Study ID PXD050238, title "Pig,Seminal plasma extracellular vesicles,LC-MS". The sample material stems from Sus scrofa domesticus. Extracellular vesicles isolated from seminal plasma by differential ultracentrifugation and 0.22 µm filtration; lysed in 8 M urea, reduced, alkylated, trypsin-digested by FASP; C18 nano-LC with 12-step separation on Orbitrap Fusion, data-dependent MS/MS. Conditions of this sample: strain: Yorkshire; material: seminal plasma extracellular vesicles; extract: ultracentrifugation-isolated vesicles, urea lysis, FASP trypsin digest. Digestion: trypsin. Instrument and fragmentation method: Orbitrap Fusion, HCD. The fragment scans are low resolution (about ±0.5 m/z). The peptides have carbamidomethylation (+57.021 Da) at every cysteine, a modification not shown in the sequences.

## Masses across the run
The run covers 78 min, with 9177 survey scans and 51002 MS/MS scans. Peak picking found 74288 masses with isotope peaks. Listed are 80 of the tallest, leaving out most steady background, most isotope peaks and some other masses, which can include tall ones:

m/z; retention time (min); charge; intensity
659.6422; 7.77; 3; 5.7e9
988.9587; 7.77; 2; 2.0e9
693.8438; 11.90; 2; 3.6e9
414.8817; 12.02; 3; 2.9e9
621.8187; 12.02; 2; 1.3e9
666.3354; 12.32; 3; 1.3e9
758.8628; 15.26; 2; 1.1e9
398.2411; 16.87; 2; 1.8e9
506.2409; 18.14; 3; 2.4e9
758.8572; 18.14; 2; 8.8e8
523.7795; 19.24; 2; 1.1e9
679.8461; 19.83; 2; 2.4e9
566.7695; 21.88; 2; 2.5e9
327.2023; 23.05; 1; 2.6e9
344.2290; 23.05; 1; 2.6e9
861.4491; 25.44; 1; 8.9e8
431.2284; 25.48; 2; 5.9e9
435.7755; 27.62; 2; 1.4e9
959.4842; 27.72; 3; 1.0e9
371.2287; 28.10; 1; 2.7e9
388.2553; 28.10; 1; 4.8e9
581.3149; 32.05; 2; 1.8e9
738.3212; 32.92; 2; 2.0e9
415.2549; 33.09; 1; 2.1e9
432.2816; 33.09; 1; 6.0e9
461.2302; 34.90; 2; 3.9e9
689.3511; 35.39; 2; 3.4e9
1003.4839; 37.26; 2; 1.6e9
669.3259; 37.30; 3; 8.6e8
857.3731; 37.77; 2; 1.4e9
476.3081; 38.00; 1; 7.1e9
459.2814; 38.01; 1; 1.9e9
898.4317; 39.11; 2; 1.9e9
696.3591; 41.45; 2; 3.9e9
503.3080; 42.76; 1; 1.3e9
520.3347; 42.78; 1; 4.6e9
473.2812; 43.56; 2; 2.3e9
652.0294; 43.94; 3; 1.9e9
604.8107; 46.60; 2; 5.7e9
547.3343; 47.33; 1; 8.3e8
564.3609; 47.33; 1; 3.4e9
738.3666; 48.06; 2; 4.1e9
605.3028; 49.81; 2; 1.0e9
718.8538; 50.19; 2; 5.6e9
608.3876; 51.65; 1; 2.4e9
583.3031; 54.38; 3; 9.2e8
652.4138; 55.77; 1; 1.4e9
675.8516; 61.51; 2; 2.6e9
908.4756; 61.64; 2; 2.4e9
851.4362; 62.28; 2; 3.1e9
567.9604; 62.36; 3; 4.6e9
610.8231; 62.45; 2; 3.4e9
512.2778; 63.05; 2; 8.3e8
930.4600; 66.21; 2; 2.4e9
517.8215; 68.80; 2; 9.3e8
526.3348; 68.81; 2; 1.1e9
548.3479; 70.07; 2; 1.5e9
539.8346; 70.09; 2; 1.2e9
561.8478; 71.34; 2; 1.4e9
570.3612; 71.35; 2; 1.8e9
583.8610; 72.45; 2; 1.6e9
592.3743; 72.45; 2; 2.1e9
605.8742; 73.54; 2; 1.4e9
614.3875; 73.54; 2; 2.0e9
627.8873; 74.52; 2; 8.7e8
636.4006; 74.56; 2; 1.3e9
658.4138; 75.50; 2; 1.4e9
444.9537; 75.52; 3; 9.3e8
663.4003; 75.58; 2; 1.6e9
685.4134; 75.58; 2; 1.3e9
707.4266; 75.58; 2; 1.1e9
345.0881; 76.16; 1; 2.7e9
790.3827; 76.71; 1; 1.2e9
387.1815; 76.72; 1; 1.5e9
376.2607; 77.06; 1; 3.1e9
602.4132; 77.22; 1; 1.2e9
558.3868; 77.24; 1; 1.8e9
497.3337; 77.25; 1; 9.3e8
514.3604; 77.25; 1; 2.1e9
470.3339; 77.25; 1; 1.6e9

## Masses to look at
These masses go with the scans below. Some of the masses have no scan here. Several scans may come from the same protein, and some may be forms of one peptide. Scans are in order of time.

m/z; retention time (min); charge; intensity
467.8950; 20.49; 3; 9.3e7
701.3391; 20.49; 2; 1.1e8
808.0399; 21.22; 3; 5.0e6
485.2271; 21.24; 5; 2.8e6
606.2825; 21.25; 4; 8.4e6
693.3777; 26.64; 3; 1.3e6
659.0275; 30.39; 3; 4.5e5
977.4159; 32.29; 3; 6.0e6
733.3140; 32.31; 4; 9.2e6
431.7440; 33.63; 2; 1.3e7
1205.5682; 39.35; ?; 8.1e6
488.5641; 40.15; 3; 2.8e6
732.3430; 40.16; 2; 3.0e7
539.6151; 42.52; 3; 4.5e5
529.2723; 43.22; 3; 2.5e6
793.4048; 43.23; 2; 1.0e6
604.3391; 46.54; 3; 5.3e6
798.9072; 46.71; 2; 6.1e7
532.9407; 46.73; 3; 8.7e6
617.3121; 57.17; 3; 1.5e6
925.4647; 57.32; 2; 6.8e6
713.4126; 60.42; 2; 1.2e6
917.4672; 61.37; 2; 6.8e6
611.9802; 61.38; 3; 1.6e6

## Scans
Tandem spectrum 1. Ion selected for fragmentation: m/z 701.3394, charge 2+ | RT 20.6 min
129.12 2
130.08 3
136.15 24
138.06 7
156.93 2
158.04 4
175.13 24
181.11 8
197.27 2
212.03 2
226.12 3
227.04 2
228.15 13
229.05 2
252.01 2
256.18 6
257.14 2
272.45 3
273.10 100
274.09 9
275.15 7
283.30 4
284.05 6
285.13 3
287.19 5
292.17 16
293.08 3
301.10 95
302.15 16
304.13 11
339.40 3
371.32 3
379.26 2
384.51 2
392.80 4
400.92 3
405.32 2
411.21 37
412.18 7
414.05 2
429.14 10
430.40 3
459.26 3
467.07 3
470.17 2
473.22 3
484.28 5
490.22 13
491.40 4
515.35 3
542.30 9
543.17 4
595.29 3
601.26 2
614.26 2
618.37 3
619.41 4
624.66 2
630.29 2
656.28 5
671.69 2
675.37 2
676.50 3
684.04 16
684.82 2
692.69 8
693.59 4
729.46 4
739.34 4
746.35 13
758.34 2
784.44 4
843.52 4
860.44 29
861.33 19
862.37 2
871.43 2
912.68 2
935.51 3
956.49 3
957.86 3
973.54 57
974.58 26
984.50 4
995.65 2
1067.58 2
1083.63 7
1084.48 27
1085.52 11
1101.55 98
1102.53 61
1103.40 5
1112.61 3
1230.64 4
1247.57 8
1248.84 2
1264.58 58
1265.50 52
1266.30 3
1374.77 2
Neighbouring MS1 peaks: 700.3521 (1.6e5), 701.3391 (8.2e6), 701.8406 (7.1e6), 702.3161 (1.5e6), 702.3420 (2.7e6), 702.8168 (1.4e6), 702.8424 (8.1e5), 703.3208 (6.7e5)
Peaks accounted for:
136.15: Y immonium
158.04: y1-NH3
175.13: y1
273.10: a2
287.19: y2-NH3
301.10: b2
304.13: y2
411.21: b3-H2O
429.14: b3
473.22: y3-NH3
490.22: y3
491.40: y3 M+1
542.30: b4
543.17: b4 M+1
601.26: y4-NH3
618.37: y4
656.28: b5
746.35: y5
784.44: b6
860.44: y6
861.33: y6 M+1
956.49: y7-NH3
973.54: y7
974.58: y7 M+1
1084.48: y8-NH3
1085.52: y8-NH3 M+1
1101.55: y8
1102.53: y8 M+1
1247.57: y9-NH3
1264.58: y9
1265.50: y9 M+1
Sequence: HYQINQQWER
Match confidence: 99%
Other contenders: none
From: Fibronectin (FN1, A0A8D0W5Z3)

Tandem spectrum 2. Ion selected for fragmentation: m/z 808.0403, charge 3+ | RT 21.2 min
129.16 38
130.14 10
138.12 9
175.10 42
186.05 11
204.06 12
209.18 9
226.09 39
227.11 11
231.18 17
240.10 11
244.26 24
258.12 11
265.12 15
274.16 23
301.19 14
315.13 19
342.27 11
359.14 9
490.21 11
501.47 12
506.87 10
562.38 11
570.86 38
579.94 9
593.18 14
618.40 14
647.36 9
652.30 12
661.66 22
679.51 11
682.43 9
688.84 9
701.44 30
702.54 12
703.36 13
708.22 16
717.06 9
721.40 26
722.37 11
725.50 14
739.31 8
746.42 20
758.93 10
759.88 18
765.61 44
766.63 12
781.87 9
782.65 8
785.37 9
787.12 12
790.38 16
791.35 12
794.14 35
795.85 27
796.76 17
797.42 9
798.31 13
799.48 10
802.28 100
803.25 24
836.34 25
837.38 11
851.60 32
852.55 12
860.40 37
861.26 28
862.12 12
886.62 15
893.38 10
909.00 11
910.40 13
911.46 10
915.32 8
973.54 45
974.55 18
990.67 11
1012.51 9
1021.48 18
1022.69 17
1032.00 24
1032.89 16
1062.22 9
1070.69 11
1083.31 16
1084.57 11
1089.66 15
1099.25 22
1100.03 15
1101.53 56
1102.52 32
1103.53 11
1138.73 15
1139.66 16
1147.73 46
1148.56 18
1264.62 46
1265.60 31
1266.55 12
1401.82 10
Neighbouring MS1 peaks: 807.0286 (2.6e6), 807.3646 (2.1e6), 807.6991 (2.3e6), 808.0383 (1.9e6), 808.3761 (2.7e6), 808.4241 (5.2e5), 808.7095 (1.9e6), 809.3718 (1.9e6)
Compared with scan 1, the neutral mass is about 1020.43 Da heavier. Recurring here: scan 1's y1, y3, y4, y5, y6, y7, y8 and y9.
Peaks accounted for:
175.10: y1
209.18: b2-NH3
226.09: b2
490.21: y3
570.86: b10-H2O++
579.94: b10++
618.40: y4
652.30: b11-H2O++
701.44: y10++
721.40: b6
722.37: b6 M+1
725.50: b12++
746.42: y5
765.61: y11++ or y18+++
781.87: b13++
794.14: y12++
802.28: precursor-H2O+++
836.34: b7
837.38: b7 M+1
851.60: y13++
860.40: y6
893.38: b8
909.00: y14++
973.54: y7
974.55: y7 M+1
990.67: y15++
1021.48: b9
1070.69: y16++
1084.57: y8-NH3
1099.25: y17++
1101.53: y8
1102.52: y8 M+1
1147.73: y18++
1264.62: y9
1265.60: y9 M+1
Sequence: KPGCYDN(deam)GKHYQINQQWER
Match confidence: 99%
Other contenders: none
From: Fibronectin (FN1, A0A8D0W5Z3)

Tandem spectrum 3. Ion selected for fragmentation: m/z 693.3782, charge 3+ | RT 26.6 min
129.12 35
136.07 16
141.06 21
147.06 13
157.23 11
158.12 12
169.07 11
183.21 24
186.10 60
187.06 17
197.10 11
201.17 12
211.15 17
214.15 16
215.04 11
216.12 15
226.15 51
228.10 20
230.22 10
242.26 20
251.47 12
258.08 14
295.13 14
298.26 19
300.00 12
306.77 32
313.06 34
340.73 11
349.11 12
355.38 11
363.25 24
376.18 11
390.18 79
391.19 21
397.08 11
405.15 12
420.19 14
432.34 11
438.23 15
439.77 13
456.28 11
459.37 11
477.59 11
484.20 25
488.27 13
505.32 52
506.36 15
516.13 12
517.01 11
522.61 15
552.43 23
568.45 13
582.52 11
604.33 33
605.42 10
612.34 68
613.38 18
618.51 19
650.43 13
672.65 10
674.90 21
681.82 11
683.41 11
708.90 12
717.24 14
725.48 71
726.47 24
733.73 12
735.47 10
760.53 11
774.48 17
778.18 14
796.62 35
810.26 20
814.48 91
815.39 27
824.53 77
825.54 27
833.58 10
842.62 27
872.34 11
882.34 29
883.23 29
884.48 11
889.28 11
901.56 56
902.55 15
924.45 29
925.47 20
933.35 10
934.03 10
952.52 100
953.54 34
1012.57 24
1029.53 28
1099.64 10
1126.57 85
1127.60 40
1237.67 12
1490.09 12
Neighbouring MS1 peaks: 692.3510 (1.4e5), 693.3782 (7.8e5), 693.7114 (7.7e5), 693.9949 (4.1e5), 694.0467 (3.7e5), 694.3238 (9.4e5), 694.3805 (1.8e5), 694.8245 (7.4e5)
Peaks accounted for:
129.12: a1
158.12: y1-NH3
306.77: b5++
363.25: b6++
390.18: y3
391.19: y3 M+1
456.28: a4
484.20: b4
488.27: y4-NH3
505.32: y4
506.36: y4 M+1
604.33: y5
605.42: y5 M+1
612.34: b5
613.38: b5 M+1
725.48: b6
726.47: b6 M+1
814.48: y7
815.39: y7 M+1
824.53: b7
825.54: b7 M+1
901.56: y8
902.55: y8 M+1
952.52: b8 or b17++
1012.57: y9-NH3
1029.53: y9
1126.57: y10
1127.60: y10 M+1
1237.67: y11-NH3
Sequence: RQAQQIVQPQSPLVDSQR
Match confidence: 99%
Other contenders: none
From: Fibronectin (FN1, A0A8D0W5Z3)

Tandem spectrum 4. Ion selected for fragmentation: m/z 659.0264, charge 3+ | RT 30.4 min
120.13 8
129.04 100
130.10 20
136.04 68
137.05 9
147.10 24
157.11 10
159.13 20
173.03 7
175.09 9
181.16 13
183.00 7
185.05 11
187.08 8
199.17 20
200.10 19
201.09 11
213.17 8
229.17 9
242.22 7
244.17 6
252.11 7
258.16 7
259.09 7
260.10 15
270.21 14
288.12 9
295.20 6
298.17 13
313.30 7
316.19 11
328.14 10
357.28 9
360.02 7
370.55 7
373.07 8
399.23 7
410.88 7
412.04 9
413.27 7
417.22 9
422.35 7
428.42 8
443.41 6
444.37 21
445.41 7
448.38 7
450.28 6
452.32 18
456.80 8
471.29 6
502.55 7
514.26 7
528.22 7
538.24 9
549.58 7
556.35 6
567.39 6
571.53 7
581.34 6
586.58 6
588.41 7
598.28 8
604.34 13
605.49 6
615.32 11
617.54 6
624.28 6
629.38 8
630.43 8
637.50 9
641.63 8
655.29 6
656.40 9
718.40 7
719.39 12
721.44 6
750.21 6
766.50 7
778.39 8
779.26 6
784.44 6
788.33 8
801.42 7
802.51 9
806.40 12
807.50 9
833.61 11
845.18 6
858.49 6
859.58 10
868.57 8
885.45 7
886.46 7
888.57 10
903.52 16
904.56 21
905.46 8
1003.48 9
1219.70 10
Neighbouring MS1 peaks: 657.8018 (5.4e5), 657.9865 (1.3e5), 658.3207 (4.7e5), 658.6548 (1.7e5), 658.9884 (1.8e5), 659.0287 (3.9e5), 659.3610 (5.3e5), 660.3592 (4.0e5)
Peaks accounted for:
129.04: y1-H2O
147.10: y1
157.11: b3++
242.22: y2-H2O
260.10: y2
295.20: b3-H2O
313.30: b3
417.22: y7++
428.42: b4
444.37: y4
445.41: y4 M+1
502.55: y9++
581.34: y5
718.40: y6
833.61: y7
858.49: b16++
888.57: y16++
1003.48: y9
1219.70: y11
Sequence: AKLDSLQDTGIDHHALLK
Match confidence: 99%
Other contenders: none
From: EF-hand domain-containing protein (NUCB2, F1S9A4)

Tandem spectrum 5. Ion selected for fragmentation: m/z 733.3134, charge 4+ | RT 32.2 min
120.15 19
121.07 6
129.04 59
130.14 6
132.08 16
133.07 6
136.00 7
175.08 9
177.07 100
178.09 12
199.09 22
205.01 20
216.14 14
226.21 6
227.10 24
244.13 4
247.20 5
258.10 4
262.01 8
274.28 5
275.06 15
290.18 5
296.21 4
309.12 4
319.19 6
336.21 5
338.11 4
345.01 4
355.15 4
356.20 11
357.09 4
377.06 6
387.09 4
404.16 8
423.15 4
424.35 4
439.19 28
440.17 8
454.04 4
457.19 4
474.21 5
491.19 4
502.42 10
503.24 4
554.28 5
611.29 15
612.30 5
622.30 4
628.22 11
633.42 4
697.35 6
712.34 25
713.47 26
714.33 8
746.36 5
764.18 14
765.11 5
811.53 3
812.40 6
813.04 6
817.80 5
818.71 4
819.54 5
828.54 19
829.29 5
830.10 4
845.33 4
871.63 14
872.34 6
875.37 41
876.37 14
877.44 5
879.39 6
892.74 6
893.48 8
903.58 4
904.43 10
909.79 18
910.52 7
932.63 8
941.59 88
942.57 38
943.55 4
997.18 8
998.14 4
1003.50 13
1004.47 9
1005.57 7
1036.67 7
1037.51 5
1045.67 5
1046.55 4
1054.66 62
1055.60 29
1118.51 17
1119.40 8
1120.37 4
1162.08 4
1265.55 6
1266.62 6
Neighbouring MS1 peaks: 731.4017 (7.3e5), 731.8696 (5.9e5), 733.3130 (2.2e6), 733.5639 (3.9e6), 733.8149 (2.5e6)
Peaks accounted for:
120.15: F immonium
136.00: Y immonium
175.08: y1
177.07: a2
205.01: b2
319.19: b3
338.11: y2
439.19: y3
440.17: y3 M+1
502.42: y8++
554.28: y4
611.29: y5
612.30: y5 M+1
628.22: y15+++
712.34: y6
713.47: y11++
764.18: y12++
828.54: y13++
871.63: y21+++
875.37: y7
876.37: y7 M+1
932.63: y15-H2O++
941.59: y15++
1003.50: y8
1004.47: y8 M+1
1054.66: y17++
1162.08: y19++
1265.55: y10
1266.62: y10 M+1
Sequence: GFNCESKPEPEETCFDKYTGN(deam)TYR
Match confidence: 95%
Other contenders: none
From: Fibronectin (FN1, A0A8D0W5Z3)

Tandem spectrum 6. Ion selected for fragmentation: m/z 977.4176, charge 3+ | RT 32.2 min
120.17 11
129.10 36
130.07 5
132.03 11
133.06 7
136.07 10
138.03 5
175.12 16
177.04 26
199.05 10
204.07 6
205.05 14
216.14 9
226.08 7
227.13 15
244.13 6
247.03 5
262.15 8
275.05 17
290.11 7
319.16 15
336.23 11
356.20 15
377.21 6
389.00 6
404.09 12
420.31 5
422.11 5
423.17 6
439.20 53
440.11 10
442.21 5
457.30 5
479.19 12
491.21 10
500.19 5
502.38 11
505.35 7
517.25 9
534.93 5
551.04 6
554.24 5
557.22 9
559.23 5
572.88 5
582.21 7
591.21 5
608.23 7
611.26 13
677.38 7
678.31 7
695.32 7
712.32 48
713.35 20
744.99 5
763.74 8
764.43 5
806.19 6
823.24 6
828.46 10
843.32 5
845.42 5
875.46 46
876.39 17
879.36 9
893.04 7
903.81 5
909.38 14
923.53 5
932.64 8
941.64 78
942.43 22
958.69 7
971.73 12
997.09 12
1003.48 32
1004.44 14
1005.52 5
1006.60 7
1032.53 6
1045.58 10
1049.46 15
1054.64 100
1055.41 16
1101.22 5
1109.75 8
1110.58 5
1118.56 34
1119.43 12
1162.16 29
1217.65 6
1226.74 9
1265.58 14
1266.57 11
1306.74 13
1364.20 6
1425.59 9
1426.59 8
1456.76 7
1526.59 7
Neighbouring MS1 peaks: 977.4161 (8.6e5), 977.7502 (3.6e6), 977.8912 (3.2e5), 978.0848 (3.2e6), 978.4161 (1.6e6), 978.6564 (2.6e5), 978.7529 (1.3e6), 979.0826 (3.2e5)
Same neutral mass as scan 5, at another charge and at about the same time. Shared peaks include scan 5's y8, y8++, y10, y12++, y13++, y15++, y17++ and y19++.
Peaks accounted for:
120.17: F immonium
136.07: Y immonium
175.12: y1
177.04: a2
205.05: b2
319.16: b3
439.20: y3
440.11: y3 M+1
479.19: b4
502.38: y8++
554.24: y4
591.21: b5-NH3
608.23: b5
611.26: y5
678.31: b6-NH3
712.32: y6
713.35: y6 M+1
763.74: y12++
823.24: b7
828.46: y13++
875.46: y7
876.39: y7 M+1
893.04: y14++
909.38: y22+++
941.64: y15++
971.73: precursor-H2O+++
997.09: y16-H2O++
1003.48: y8
1004.44: y8 M+1
1045.58: y17-H2O++
1049.46: b9
1054.64: y17++
1118.56: y9 or y18++
1162.16: y19++
1226.74: y20++
1265.58: y10
1266.57: y10 M+1
1306.74: y21++
1425.59: y11
1426.59: y11 M+1
1526.59: y12
Sequence: GFNCESKPEPEETCFDKYTGN(deam)TYR
Match confidence: 98%
Other contenders: none
From: Fibronectin (FN1, A0A8D0W5Z3)

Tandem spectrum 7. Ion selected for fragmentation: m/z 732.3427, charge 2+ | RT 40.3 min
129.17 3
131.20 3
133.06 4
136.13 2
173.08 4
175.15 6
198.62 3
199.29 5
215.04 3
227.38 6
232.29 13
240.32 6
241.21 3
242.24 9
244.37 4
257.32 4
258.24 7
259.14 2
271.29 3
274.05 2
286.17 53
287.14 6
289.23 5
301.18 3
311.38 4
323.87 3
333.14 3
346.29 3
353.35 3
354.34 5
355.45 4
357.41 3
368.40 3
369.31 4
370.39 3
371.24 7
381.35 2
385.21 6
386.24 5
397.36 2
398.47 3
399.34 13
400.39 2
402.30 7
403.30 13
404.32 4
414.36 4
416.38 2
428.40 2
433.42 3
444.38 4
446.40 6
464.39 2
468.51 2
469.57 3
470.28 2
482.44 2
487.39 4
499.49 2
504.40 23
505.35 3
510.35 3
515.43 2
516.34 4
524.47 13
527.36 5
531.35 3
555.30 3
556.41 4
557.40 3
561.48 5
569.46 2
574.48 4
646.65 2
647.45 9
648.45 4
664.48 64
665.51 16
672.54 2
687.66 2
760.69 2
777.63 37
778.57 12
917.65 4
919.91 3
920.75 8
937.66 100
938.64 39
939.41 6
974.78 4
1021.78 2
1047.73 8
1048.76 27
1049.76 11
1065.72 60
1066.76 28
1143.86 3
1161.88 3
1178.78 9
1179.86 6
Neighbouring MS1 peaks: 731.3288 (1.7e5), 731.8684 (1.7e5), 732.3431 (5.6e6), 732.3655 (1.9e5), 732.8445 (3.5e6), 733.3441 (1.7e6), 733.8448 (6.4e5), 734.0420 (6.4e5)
Peaks accounted for:
173.08: b2
175.15: y1
232.29: y2
258.24: a3
286.17: b3
346.29: y3
381.35: b4-H2O
399.34: b4
400.39: b4 M+1
403.30: y4
404.32: y4 M+1
487.39: y5-NH3
499.49: a5
504.40: y5
505.35: y5 M+1
510.35: b5-NH3
524.47: y9-H2O++
527.36: b5
647.45: y6-NH3
648.45: y6-NH3 M+1
664.48: y6
665.51: y6 M+1
777.63: y7
778.57: y7 M+1
937.66: y8
938.64: y8 M+1
1047.73: y9-H2O
1065.72: y9
1066.76: y9 M+1
1178.78: y10
1179.86: y10 M+1
Sequence: GN(deam)LLQCICTGNGR
Match confidence: 99%
Other contenders: none
From: Fibronectin (FN1, A0A8D0W5Z3)

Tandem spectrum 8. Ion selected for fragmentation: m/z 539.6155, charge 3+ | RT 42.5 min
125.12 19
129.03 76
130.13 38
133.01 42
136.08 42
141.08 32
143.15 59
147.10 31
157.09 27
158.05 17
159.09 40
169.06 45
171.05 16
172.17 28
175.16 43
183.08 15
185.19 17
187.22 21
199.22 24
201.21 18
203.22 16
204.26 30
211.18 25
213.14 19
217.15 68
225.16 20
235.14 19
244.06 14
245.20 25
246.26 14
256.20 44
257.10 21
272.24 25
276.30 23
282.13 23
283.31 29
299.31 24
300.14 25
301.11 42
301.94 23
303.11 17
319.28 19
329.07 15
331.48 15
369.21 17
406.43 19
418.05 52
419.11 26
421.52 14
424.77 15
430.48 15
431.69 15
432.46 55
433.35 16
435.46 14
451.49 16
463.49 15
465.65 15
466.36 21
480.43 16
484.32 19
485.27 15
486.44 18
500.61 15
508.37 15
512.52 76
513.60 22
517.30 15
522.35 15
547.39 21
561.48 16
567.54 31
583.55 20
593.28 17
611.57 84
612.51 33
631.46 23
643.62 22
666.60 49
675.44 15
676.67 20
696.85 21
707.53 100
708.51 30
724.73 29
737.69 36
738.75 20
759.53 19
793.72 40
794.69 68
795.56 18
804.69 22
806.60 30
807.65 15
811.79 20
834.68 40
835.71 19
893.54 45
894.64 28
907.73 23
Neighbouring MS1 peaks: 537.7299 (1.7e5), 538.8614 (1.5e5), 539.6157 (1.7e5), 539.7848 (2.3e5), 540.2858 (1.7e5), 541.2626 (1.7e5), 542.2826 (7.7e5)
Peaks accounted for:
175.16: y1
272.24: y2
406.43: b7++
432.46: y3
433.35: y3 M+1
512.52: b4
513.60: b4 M+1
547.39: y4
611.57: b5
612.51: b5 M+1
707.53: y5
708.51: y5 M+1
724.73: b6
806.60: y6
807.65: y6 M+1
811.79: b7
893.54: y7
894.64: y7 M+1
Sequence: RLLEVLSVCDCPR
Match confidence: 99%
Other contenders: none
From: Serine protease hepsin (HPN, A0A8D1FXC8)

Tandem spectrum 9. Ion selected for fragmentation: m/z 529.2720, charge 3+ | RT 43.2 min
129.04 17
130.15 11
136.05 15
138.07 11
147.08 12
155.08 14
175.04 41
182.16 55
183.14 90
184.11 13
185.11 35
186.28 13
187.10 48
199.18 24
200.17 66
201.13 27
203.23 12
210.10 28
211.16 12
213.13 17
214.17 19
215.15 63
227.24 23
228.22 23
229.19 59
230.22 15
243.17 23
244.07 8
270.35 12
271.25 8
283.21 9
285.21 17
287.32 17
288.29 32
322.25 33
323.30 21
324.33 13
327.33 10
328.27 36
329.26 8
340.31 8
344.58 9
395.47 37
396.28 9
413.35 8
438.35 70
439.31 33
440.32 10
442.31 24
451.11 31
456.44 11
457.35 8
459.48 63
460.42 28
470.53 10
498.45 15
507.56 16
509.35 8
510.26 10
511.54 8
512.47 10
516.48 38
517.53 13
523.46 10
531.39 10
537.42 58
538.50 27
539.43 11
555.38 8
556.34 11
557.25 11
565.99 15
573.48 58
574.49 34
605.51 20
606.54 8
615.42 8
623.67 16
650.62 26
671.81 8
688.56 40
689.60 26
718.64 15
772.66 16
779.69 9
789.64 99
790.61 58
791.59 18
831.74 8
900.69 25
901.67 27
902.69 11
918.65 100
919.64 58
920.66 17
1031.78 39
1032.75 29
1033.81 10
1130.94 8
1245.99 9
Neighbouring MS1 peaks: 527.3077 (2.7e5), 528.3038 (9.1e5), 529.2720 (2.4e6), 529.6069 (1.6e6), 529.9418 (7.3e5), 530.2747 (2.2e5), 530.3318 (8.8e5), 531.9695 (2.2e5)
Peaks accounted for:
287.32: y4++
322.25: y2
395.47: y6++
456.44: b4
459.48: y3
498.45: b9-H2O++
507.56: b9++ or y8-H2O++
516.48: y8++
565.99: y9++
573.48: y4
623.67: y10++
650.62: b6-H2O
671.81: y11-NH3++
688.56: y5
779.69: b7-H2O
789.64: y6
790.61: y6 M+1
918.65: y7
919.64: y7 M+1
1031.78: y8
1032.75: y8 M+1
1130.94: y9
Sequence: QVIDVLETDNHFR
Match confidence: 99%
Other contenders: none
From: EF-hand domain-containing protein (NUCB2, F1S9A4)

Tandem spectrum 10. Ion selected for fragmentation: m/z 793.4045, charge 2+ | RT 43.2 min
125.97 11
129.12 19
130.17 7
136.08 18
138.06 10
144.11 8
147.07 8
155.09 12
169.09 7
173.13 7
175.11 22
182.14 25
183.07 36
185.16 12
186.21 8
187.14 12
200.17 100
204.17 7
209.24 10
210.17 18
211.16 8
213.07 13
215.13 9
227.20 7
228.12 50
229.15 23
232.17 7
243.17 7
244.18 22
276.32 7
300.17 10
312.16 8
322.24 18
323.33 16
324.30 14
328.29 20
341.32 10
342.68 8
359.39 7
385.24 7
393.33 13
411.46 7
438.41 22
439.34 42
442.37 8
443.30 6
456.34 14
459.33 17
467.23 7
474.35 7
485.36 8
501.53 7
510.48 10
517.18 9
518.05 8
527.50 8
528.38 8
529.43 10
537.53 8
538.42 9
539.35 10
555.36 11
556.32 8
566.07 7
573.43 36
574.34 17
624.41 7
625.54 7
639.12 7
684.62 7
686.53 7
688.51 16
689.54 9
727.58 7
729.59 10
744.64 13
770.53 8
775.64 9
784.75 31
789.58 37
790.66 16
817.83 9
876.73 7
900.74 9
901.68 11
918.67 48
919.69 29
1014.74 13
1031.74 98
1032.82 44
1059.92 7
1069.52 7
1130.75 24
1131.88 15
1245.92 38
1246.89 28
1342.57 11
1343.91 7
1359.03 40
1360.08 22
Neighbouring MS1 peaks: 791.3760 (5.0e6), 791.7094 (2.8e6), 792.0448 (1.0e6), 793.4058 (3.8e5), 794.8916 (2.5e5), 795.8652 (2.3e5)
Same neutral mass as scan 9, at another charge and at about the same time. Shared peaks include that scan's y3, y4, y5, y6, y7, y8, y9 and y9++.
Peaks accounted for:
175.11: y1
200.17: a2
228.12: b2
322.24: y2
341.32: b3
438.41: b4-H2O
439.34: b4-NH3
442.37: y3-NH3
456.34: b4
459.33: y3
527.50: a5
537.53: b5-H2O
538.42: b5-NH3
555.36: b5
566.07: y9++
573.43: y4
574.34: y4 M+1
688.51: y5
729.59: y12++
784.75: precursor-H2O++
789.58: y6
790.66: y6 M+1
918.67: y7
919.69: y7 M+1
1014.74: y8-NH3
1031.74: y8
1032.82: y8 M+1
1130.75: y9
1131.88: y9 M+1
1245.92: y10
1359.03: y11
1360.08: y11 M+1
Sequence: QVIDVLETDNHFR
Match confidence: 99%
Other contenders: none
From: EF-hand domain-containing protein (NUCB2, F1S9A4)

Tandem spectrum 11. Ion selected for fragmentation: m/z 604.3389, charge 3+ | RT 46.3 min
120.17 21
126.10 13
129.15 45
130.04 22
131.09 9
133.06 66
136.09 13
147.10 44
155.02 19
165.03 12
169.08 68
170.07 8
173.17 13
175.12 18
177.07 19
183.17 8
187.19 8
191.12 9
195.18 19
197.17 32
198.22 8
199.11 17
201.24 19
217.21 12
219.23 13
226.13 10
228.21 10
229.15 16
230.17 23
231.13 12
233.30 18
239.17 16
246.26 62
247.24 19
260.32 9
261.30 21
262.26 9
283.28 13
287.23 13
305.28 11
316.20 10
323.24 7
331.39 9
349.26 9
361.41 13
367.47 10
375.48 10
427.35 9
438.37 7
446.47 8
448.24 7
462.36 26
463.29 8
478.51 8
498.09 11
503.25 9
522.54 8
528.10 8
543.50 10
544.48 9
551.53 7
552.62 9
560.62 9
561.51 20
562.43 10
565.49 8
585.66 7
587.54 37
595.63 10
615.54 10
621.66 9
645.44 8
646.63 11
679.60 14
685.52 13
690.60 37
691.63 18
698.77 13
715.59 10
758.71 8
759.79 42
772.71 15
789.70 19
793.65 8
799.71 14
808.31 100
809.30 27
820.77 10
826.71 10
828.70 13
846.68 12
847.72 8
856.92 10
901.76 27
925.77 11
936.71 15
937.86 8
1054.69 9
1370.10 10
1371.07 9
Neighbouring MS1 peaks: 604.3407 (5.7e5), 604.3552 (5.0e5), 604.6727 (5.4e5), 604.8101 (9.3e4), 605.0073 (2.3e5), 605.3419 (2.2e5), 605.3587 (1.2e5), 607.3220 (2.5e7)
Peaks accounted for:
120.17: F immonium
129.15: y1-H2O
147.10: y1
169.08: a2
197.17: b2
246.26: y2
260.32: b5++
361.41: y3
438.37: b8++
462.36: y4
463.29: y4 M+1
561.51: y5 or b10++
690.60: y6
691.63: y6 M+1
759.79: y13++
789.70: y7
808.31: y14++
856.92: y15++
936.71: y8
937.86: y8 M+1
Sequence: VPPPKDLQFVEVTDVK
Match confidence: 99%
Other contenders: none
From: Fibronectin (FN1, A0A8D0W5Z3)

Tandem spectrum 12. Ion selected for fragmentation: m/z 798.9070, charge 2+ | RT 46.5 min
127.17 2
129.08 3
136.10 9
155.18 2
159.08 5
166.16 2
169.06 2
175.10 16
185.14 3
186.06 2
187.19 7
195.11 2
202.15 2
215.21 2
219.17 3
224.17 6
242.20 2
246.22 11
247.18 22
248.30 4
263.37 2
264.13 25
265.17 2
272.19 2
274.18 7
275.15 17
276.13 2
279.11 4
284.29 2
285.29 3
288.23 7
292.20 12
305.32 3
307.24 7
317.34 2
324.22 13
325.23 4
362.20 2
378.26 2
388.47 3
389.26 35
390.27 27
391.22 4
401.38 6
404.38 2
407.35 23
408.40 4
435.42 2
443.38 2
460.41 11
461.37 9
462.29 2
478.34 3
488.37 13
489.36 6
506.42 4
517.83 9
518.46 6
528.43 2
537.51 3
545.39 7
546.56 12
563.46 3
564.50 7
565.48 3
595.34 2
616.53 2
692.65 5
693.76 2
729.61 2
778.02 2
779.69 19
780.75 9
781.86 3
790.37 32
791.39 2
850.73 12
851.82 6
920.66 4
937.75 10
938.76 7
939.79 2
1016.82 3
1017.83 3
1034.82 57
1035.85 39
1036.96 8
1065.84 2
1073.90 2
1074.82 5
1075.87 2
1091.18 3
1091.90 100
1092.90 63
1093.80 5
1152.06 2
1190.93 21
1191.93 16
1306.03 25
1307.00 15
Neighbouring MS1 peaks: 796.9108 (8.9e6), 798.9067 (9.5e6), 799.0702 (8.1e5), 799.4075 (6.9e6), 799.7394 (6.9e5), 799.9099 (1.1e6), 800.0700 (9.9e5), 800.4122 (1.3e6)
Peaks accounted for:
292.20: b2
389.26: b3-H2O
407.35: b3
408.40: b3 M+1
488.37: b4-H2O
506.42: b4
545.39: b5-H2O
546.56: y4-H2O or y10++
563.46: b5
564.50: y4
565.48: y4 M+1
692.65: y5
693.76: y5 M+1
729.61: b7-H2O
779.69: y6
780.75: y6 M+1
790.37: precursor-H2O++
850.73: y7
851.82: y7 M+1
920.66: y8-NH3
937.75: y8
938.76: y8 M+1
1016.82: y9-H2O
1034.82: y9
1035.85: y9 M+1
1074.82: y10-NH3
1075.87: y10-NH3 M+1
1091.90: y10
1092.90: y10 M+1
1190.93: y11
1191.93: y11 M+1
1306.03: y12
1307.00: y12 M+1
Sequence: QYN(deam)VGPSASQYLLR
Match confidence: 98%
Other contenders: none
From: Fibronectin (FN1, A0A8D0W5Z3)

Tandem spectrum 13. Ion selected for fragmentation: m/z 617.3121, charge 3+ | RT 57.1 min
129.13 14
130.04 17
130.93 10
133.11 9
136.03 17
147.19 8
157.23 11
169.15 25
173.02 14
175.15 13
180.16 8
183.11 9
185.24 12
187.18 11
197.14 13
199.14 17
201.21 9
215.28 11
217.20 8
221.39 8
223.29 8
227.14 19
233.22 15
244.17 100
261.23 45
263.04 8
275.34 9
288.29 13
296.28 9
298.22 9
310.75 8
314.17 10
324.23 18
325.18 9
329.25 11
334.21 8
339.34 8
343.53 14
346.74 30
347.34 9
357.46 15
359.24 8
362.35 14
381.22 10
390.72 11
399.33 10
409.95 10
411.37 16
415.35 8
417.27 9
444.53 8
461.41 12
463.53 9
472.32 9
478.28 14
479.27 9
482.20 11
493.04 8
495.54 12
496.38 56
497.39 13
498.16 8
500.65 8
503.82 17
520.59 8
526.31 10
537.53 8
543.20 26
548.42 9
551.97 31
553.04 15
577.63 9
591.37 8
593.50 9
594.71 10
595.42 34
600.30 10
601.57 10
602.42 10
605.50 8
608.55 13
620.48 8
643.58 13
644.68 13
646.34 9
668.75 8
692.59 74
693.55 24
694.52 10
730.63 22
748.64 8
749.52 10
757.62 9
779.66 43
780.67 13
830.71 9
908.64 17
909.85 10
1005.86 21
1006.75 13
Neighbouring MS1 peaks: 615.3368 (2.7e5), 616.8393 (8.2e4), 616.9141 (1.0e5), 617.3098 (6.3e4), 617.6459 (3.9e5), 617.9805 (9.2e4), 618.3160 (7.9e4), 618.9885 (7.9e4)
Peaks accounted for:
175.15: y1
201.21: b2
346.74: y6++
461.41: b4
496.38: y4
497.39: y4 M+1
551.97: y10++
595.42: y5
602.42: y11++
692.59: y6
693.55: y6 M+1
748.64: b6
779.66: y7
780.67: y7 M+1
908.64: y8
Sequence: VTIM(ox)WTPPESPVTGYR
Match confidence: 99%
Other contenders: none
From: Fibronectin (FN1, A0A8D0W5Z3)

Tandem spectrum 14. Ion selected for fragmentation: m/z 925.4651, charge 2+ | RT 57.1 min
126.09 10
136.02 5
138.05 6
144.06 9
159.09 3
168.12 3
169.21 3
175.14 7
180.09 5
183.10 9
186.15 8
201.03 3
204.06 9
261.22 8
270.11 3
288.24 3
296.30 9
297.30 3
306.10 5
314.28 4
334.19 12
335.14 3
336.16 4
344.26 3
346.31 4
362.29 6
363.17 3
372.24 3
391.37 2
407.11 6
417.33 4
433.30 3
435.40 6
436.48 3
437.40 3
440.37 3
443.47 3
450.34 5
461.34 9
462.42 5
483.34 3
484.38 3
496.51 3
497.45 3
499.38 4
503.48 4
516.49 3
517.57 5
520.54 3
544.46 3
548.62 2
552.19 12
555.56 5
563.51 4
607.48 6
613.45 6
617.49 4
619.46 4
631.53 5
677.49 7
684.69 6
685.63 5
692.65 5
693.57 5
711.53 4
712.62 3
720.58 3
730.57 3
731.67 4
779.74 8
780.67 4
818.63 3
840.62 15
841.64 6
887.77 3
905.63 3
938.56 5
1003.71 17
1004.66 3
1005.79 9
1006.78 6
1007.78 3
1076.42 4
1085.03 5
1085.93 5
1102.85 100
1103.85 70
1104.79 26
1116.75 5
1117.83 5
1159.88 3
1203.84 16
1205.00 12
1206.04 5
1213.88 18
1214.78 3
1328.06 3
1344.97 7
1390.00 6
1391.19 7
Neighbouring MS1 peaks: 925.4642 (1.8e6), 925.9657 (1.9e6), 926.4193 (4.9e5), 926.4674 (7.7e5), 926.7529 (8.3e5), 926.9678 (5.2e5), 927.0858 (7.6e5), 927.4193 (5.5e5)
The same neutral mass as scan 13, at another charge and at about the same time. The peaks in common include that scan's b4, y4, y6, y7 and y10++.
Peaks accounted for:
183.10: b2-H2O
296.30: b3-H2O
443.47: b4-H2O
461.34: b4
496.51: y4
552.19: y10++
619.46: a5
692.65: y6
720.58: a6
730.57: b6-H2O
779.74: y7
780.67: y7 M+1
1005.79: y9
1006.78: y9 M+1
1102.85: y10
1103.85: y10 M+1
1203.84: y11
1205.00: y11 M+1
1390.00: y12
Sequence: VTIM(ox)WTPPESPVTGYR
Match confidence: 99%
Other contenders: none
From: Fibronectin (FN1, A0A8D0W5Z3)

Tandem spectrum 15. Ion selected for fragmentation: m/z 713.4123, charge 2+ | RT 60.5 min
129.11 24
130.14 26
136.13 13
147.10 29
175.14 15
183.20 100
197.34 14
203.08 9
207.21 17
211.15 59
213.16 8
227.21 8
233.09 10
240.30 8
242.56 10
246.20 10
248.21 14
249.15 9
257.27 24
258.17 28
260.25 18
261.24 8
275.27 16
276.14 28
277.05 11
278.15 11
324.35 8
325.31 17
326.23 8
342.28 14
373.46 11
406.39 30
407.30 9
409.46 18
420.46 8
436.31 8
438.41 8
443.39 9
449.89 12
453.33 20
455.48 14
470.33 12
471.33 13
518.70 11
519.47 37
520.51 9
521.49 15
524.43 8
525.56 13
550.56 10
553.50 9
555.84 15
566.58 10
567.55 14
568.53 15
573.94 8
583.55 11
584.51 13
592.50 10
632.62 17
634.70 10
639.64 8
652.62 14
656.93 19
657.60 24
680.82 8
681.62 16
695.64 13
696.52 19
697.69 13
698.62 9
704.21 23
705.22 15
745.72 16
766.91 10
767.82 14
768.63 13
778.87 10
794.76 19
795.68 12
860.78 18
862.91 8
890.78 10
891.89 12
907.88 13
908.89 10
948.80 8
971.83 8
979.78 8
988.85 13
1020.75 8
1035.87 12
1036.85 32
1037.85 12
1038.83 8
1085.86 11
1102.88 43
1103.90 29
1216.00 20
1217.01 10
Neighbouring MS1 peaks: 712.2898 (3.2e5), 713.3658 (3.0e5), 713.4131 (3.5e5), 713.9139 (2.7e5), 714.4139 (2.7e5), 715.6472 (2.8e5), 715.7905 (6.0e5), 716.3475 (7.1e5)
Peaks accounted for:
183.20: a2
211.15: b2
275.27: y2
324.35: b3
373.46: y6++
406.39: y3
407.30: y3 M+1
420.46: b4-H2O
438.41: b4
519.47: y4
520.51: y4 M+1
566.58: b5
632.62: y5
681.62: b6
745.72: y6
794.76: b7
795.68: b7 M+1
860.78: y7
890.78: b8-NH3
907.88: b8
971.83: y8-NH3
988.85: y8
1020.75: b9
1102.88: y9
1103.90: y9 M+1
1216.00: y10
1217.01: y10 M+1
Sequence: LPINQDLLLMQK
Match confidence: 99%
Other contenders: none
From: 1-phosphatidylinositol 4,5-bisphosphate phosphodiesterase delta-4 (PLCD4, Q8SPR7)

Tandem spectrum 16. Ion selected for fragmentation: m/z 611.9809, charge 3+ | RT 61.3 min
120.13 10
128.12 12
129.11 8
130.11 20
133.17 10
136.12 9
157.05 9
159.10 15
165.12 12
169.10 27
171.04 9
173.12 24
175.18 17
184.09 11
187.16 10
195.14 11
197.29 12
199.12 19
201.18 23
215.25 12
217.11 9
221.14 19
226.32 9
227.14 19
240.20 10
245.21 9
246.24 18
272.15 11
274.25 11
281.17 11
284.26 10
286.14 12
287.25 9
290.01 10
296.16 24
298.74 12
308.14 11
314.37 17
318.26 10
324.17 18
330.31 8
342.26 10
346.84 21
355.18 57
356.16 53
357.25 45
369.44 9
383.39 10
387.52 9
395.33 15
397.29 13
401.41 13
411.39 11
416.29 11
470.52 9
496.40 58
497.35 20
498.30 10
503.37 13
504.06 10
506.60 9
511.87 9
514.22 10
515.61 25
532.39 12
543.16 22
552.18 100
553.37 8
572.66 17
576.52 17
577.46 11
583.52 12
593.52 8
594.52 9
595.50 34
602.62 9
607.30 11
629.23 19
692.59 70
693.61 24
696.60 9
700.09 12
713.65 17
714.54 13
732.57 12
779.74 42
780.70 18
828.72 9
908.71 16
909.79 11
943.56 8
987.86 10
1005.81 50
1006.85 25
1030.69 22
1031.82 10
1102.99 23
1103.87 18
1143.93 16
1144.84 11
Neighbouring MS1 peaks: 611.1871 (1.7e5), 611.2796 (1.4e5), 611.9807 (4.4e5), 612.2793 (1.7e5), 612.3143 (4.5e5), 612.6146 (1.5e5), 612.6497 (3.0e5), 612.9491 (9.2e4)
Against scan 13, this peptide measures about 15.99 Da lighter. Shared peaks include scan 13's y1, y4, y5, y6, y7, y8, y10++ and y11++. Moved by the same mass: scan 13's b6 to 732.57.
Peaks accounted for:
136.12: Y immonium
159.10: W immonium
175.18: y1
201.18: b2
314.37: b3
395.33: y3
496.40: y4
497.35: y4 M+1
503.37: y9++
552.18: y10++
595.50: y5
602.62: y11++
692.59: y6
693.61: y6 M+1
732.57: b6
779.74: y7
780.70: y7 M+1
908.71: y8
909.79: y8 M+1
1005.81: y9
1006.85: y9 M+1
Sequence: VTIMWTPPESPVTGYR
Match confidence: 99%
Other contenders: none
From: Fibronectin (FN1, A0A8D0W5Z3)

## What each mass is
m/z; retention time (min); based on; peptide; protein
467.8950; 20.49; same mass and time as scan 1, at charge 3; HYQINQQWER; FN1
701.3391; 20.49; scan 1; HYQINQQWER; FN1
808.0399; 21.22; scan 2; KPGCYDN(deam)GKHYQINQQWER; FN1
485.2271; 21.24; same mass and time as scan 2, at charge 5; KPGCYDN(deam)GKHYQINQQWER; FN1
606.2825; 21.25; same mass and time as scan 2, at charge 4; KPGCYDN(deam)GKHYQINQQWER; FN1
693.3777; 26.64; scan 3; RQAQQIVQPQSPLVDSQR; FN1
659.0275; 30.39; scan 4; AKLDSLQDTGIDHHALLK; NUCB2
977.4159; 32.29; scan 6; GFNCESKPEPEETCFDKYTGN(deam)TYR; FN1
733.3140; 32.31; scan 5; GFNCESKPEPEETCFDKYTGN(deam)TYR; FN1
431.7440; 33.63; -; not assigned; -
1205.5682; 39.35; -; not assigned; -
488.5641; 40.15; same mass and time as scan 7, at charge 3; GN(deam)LLQCICTGNGR; FN1
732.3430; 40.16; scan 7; GN(deam)LLQCICTGNGR; FN1
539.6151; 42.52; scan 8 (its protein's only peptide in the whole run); RLLEVLSVCDCPR; HPN (rests on one peptide)
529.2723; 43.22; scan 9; QVIDVLETDNHFR; NUCB2
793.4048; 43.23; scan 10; QVIDVLETDNHFR; NUCB2
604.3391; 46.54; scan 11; VPPPKDLQFVEVTDVK; FN1
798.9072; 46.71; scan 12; QYN(deam)VGPSASQYLLR; FN1
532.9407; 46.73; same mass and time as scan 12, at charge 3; QYN(deam)VGPSASQYLLR; FN1
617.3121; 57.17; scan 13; VTIM(ox)WTPPESPVTGYR; FN1
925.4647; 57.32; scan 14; VTIM(ox)WTPPESPVTGYR; FN1
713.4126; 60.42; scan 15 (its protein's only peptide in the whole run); LPINQDLLLMQK; PLCD4 (rests on one peptide)
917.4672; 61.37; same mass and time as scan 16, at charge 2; VTIMWTPPESPVTGYR; FN1
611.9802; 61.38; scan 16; VTIMWTPPESPVTGYR; FN1

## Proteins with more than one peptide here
- Scans 1, 2, 3, 5, 6, 7, 11, 12, 13, 14 and 16: 8 peptides of Fibronectin (FN1, A0A8D0W5Z3). These scans cover residues 31-67, 84-107, 254-266, 908-939 and 1042-1055 of its 2370 residues.
- Scans 4, 9 and 10: 2 peptides of EF-hand domain-containing protein (NUCB2, F1S9A4). These scans cover residues 111-123 and 171-188 of its 472 residues.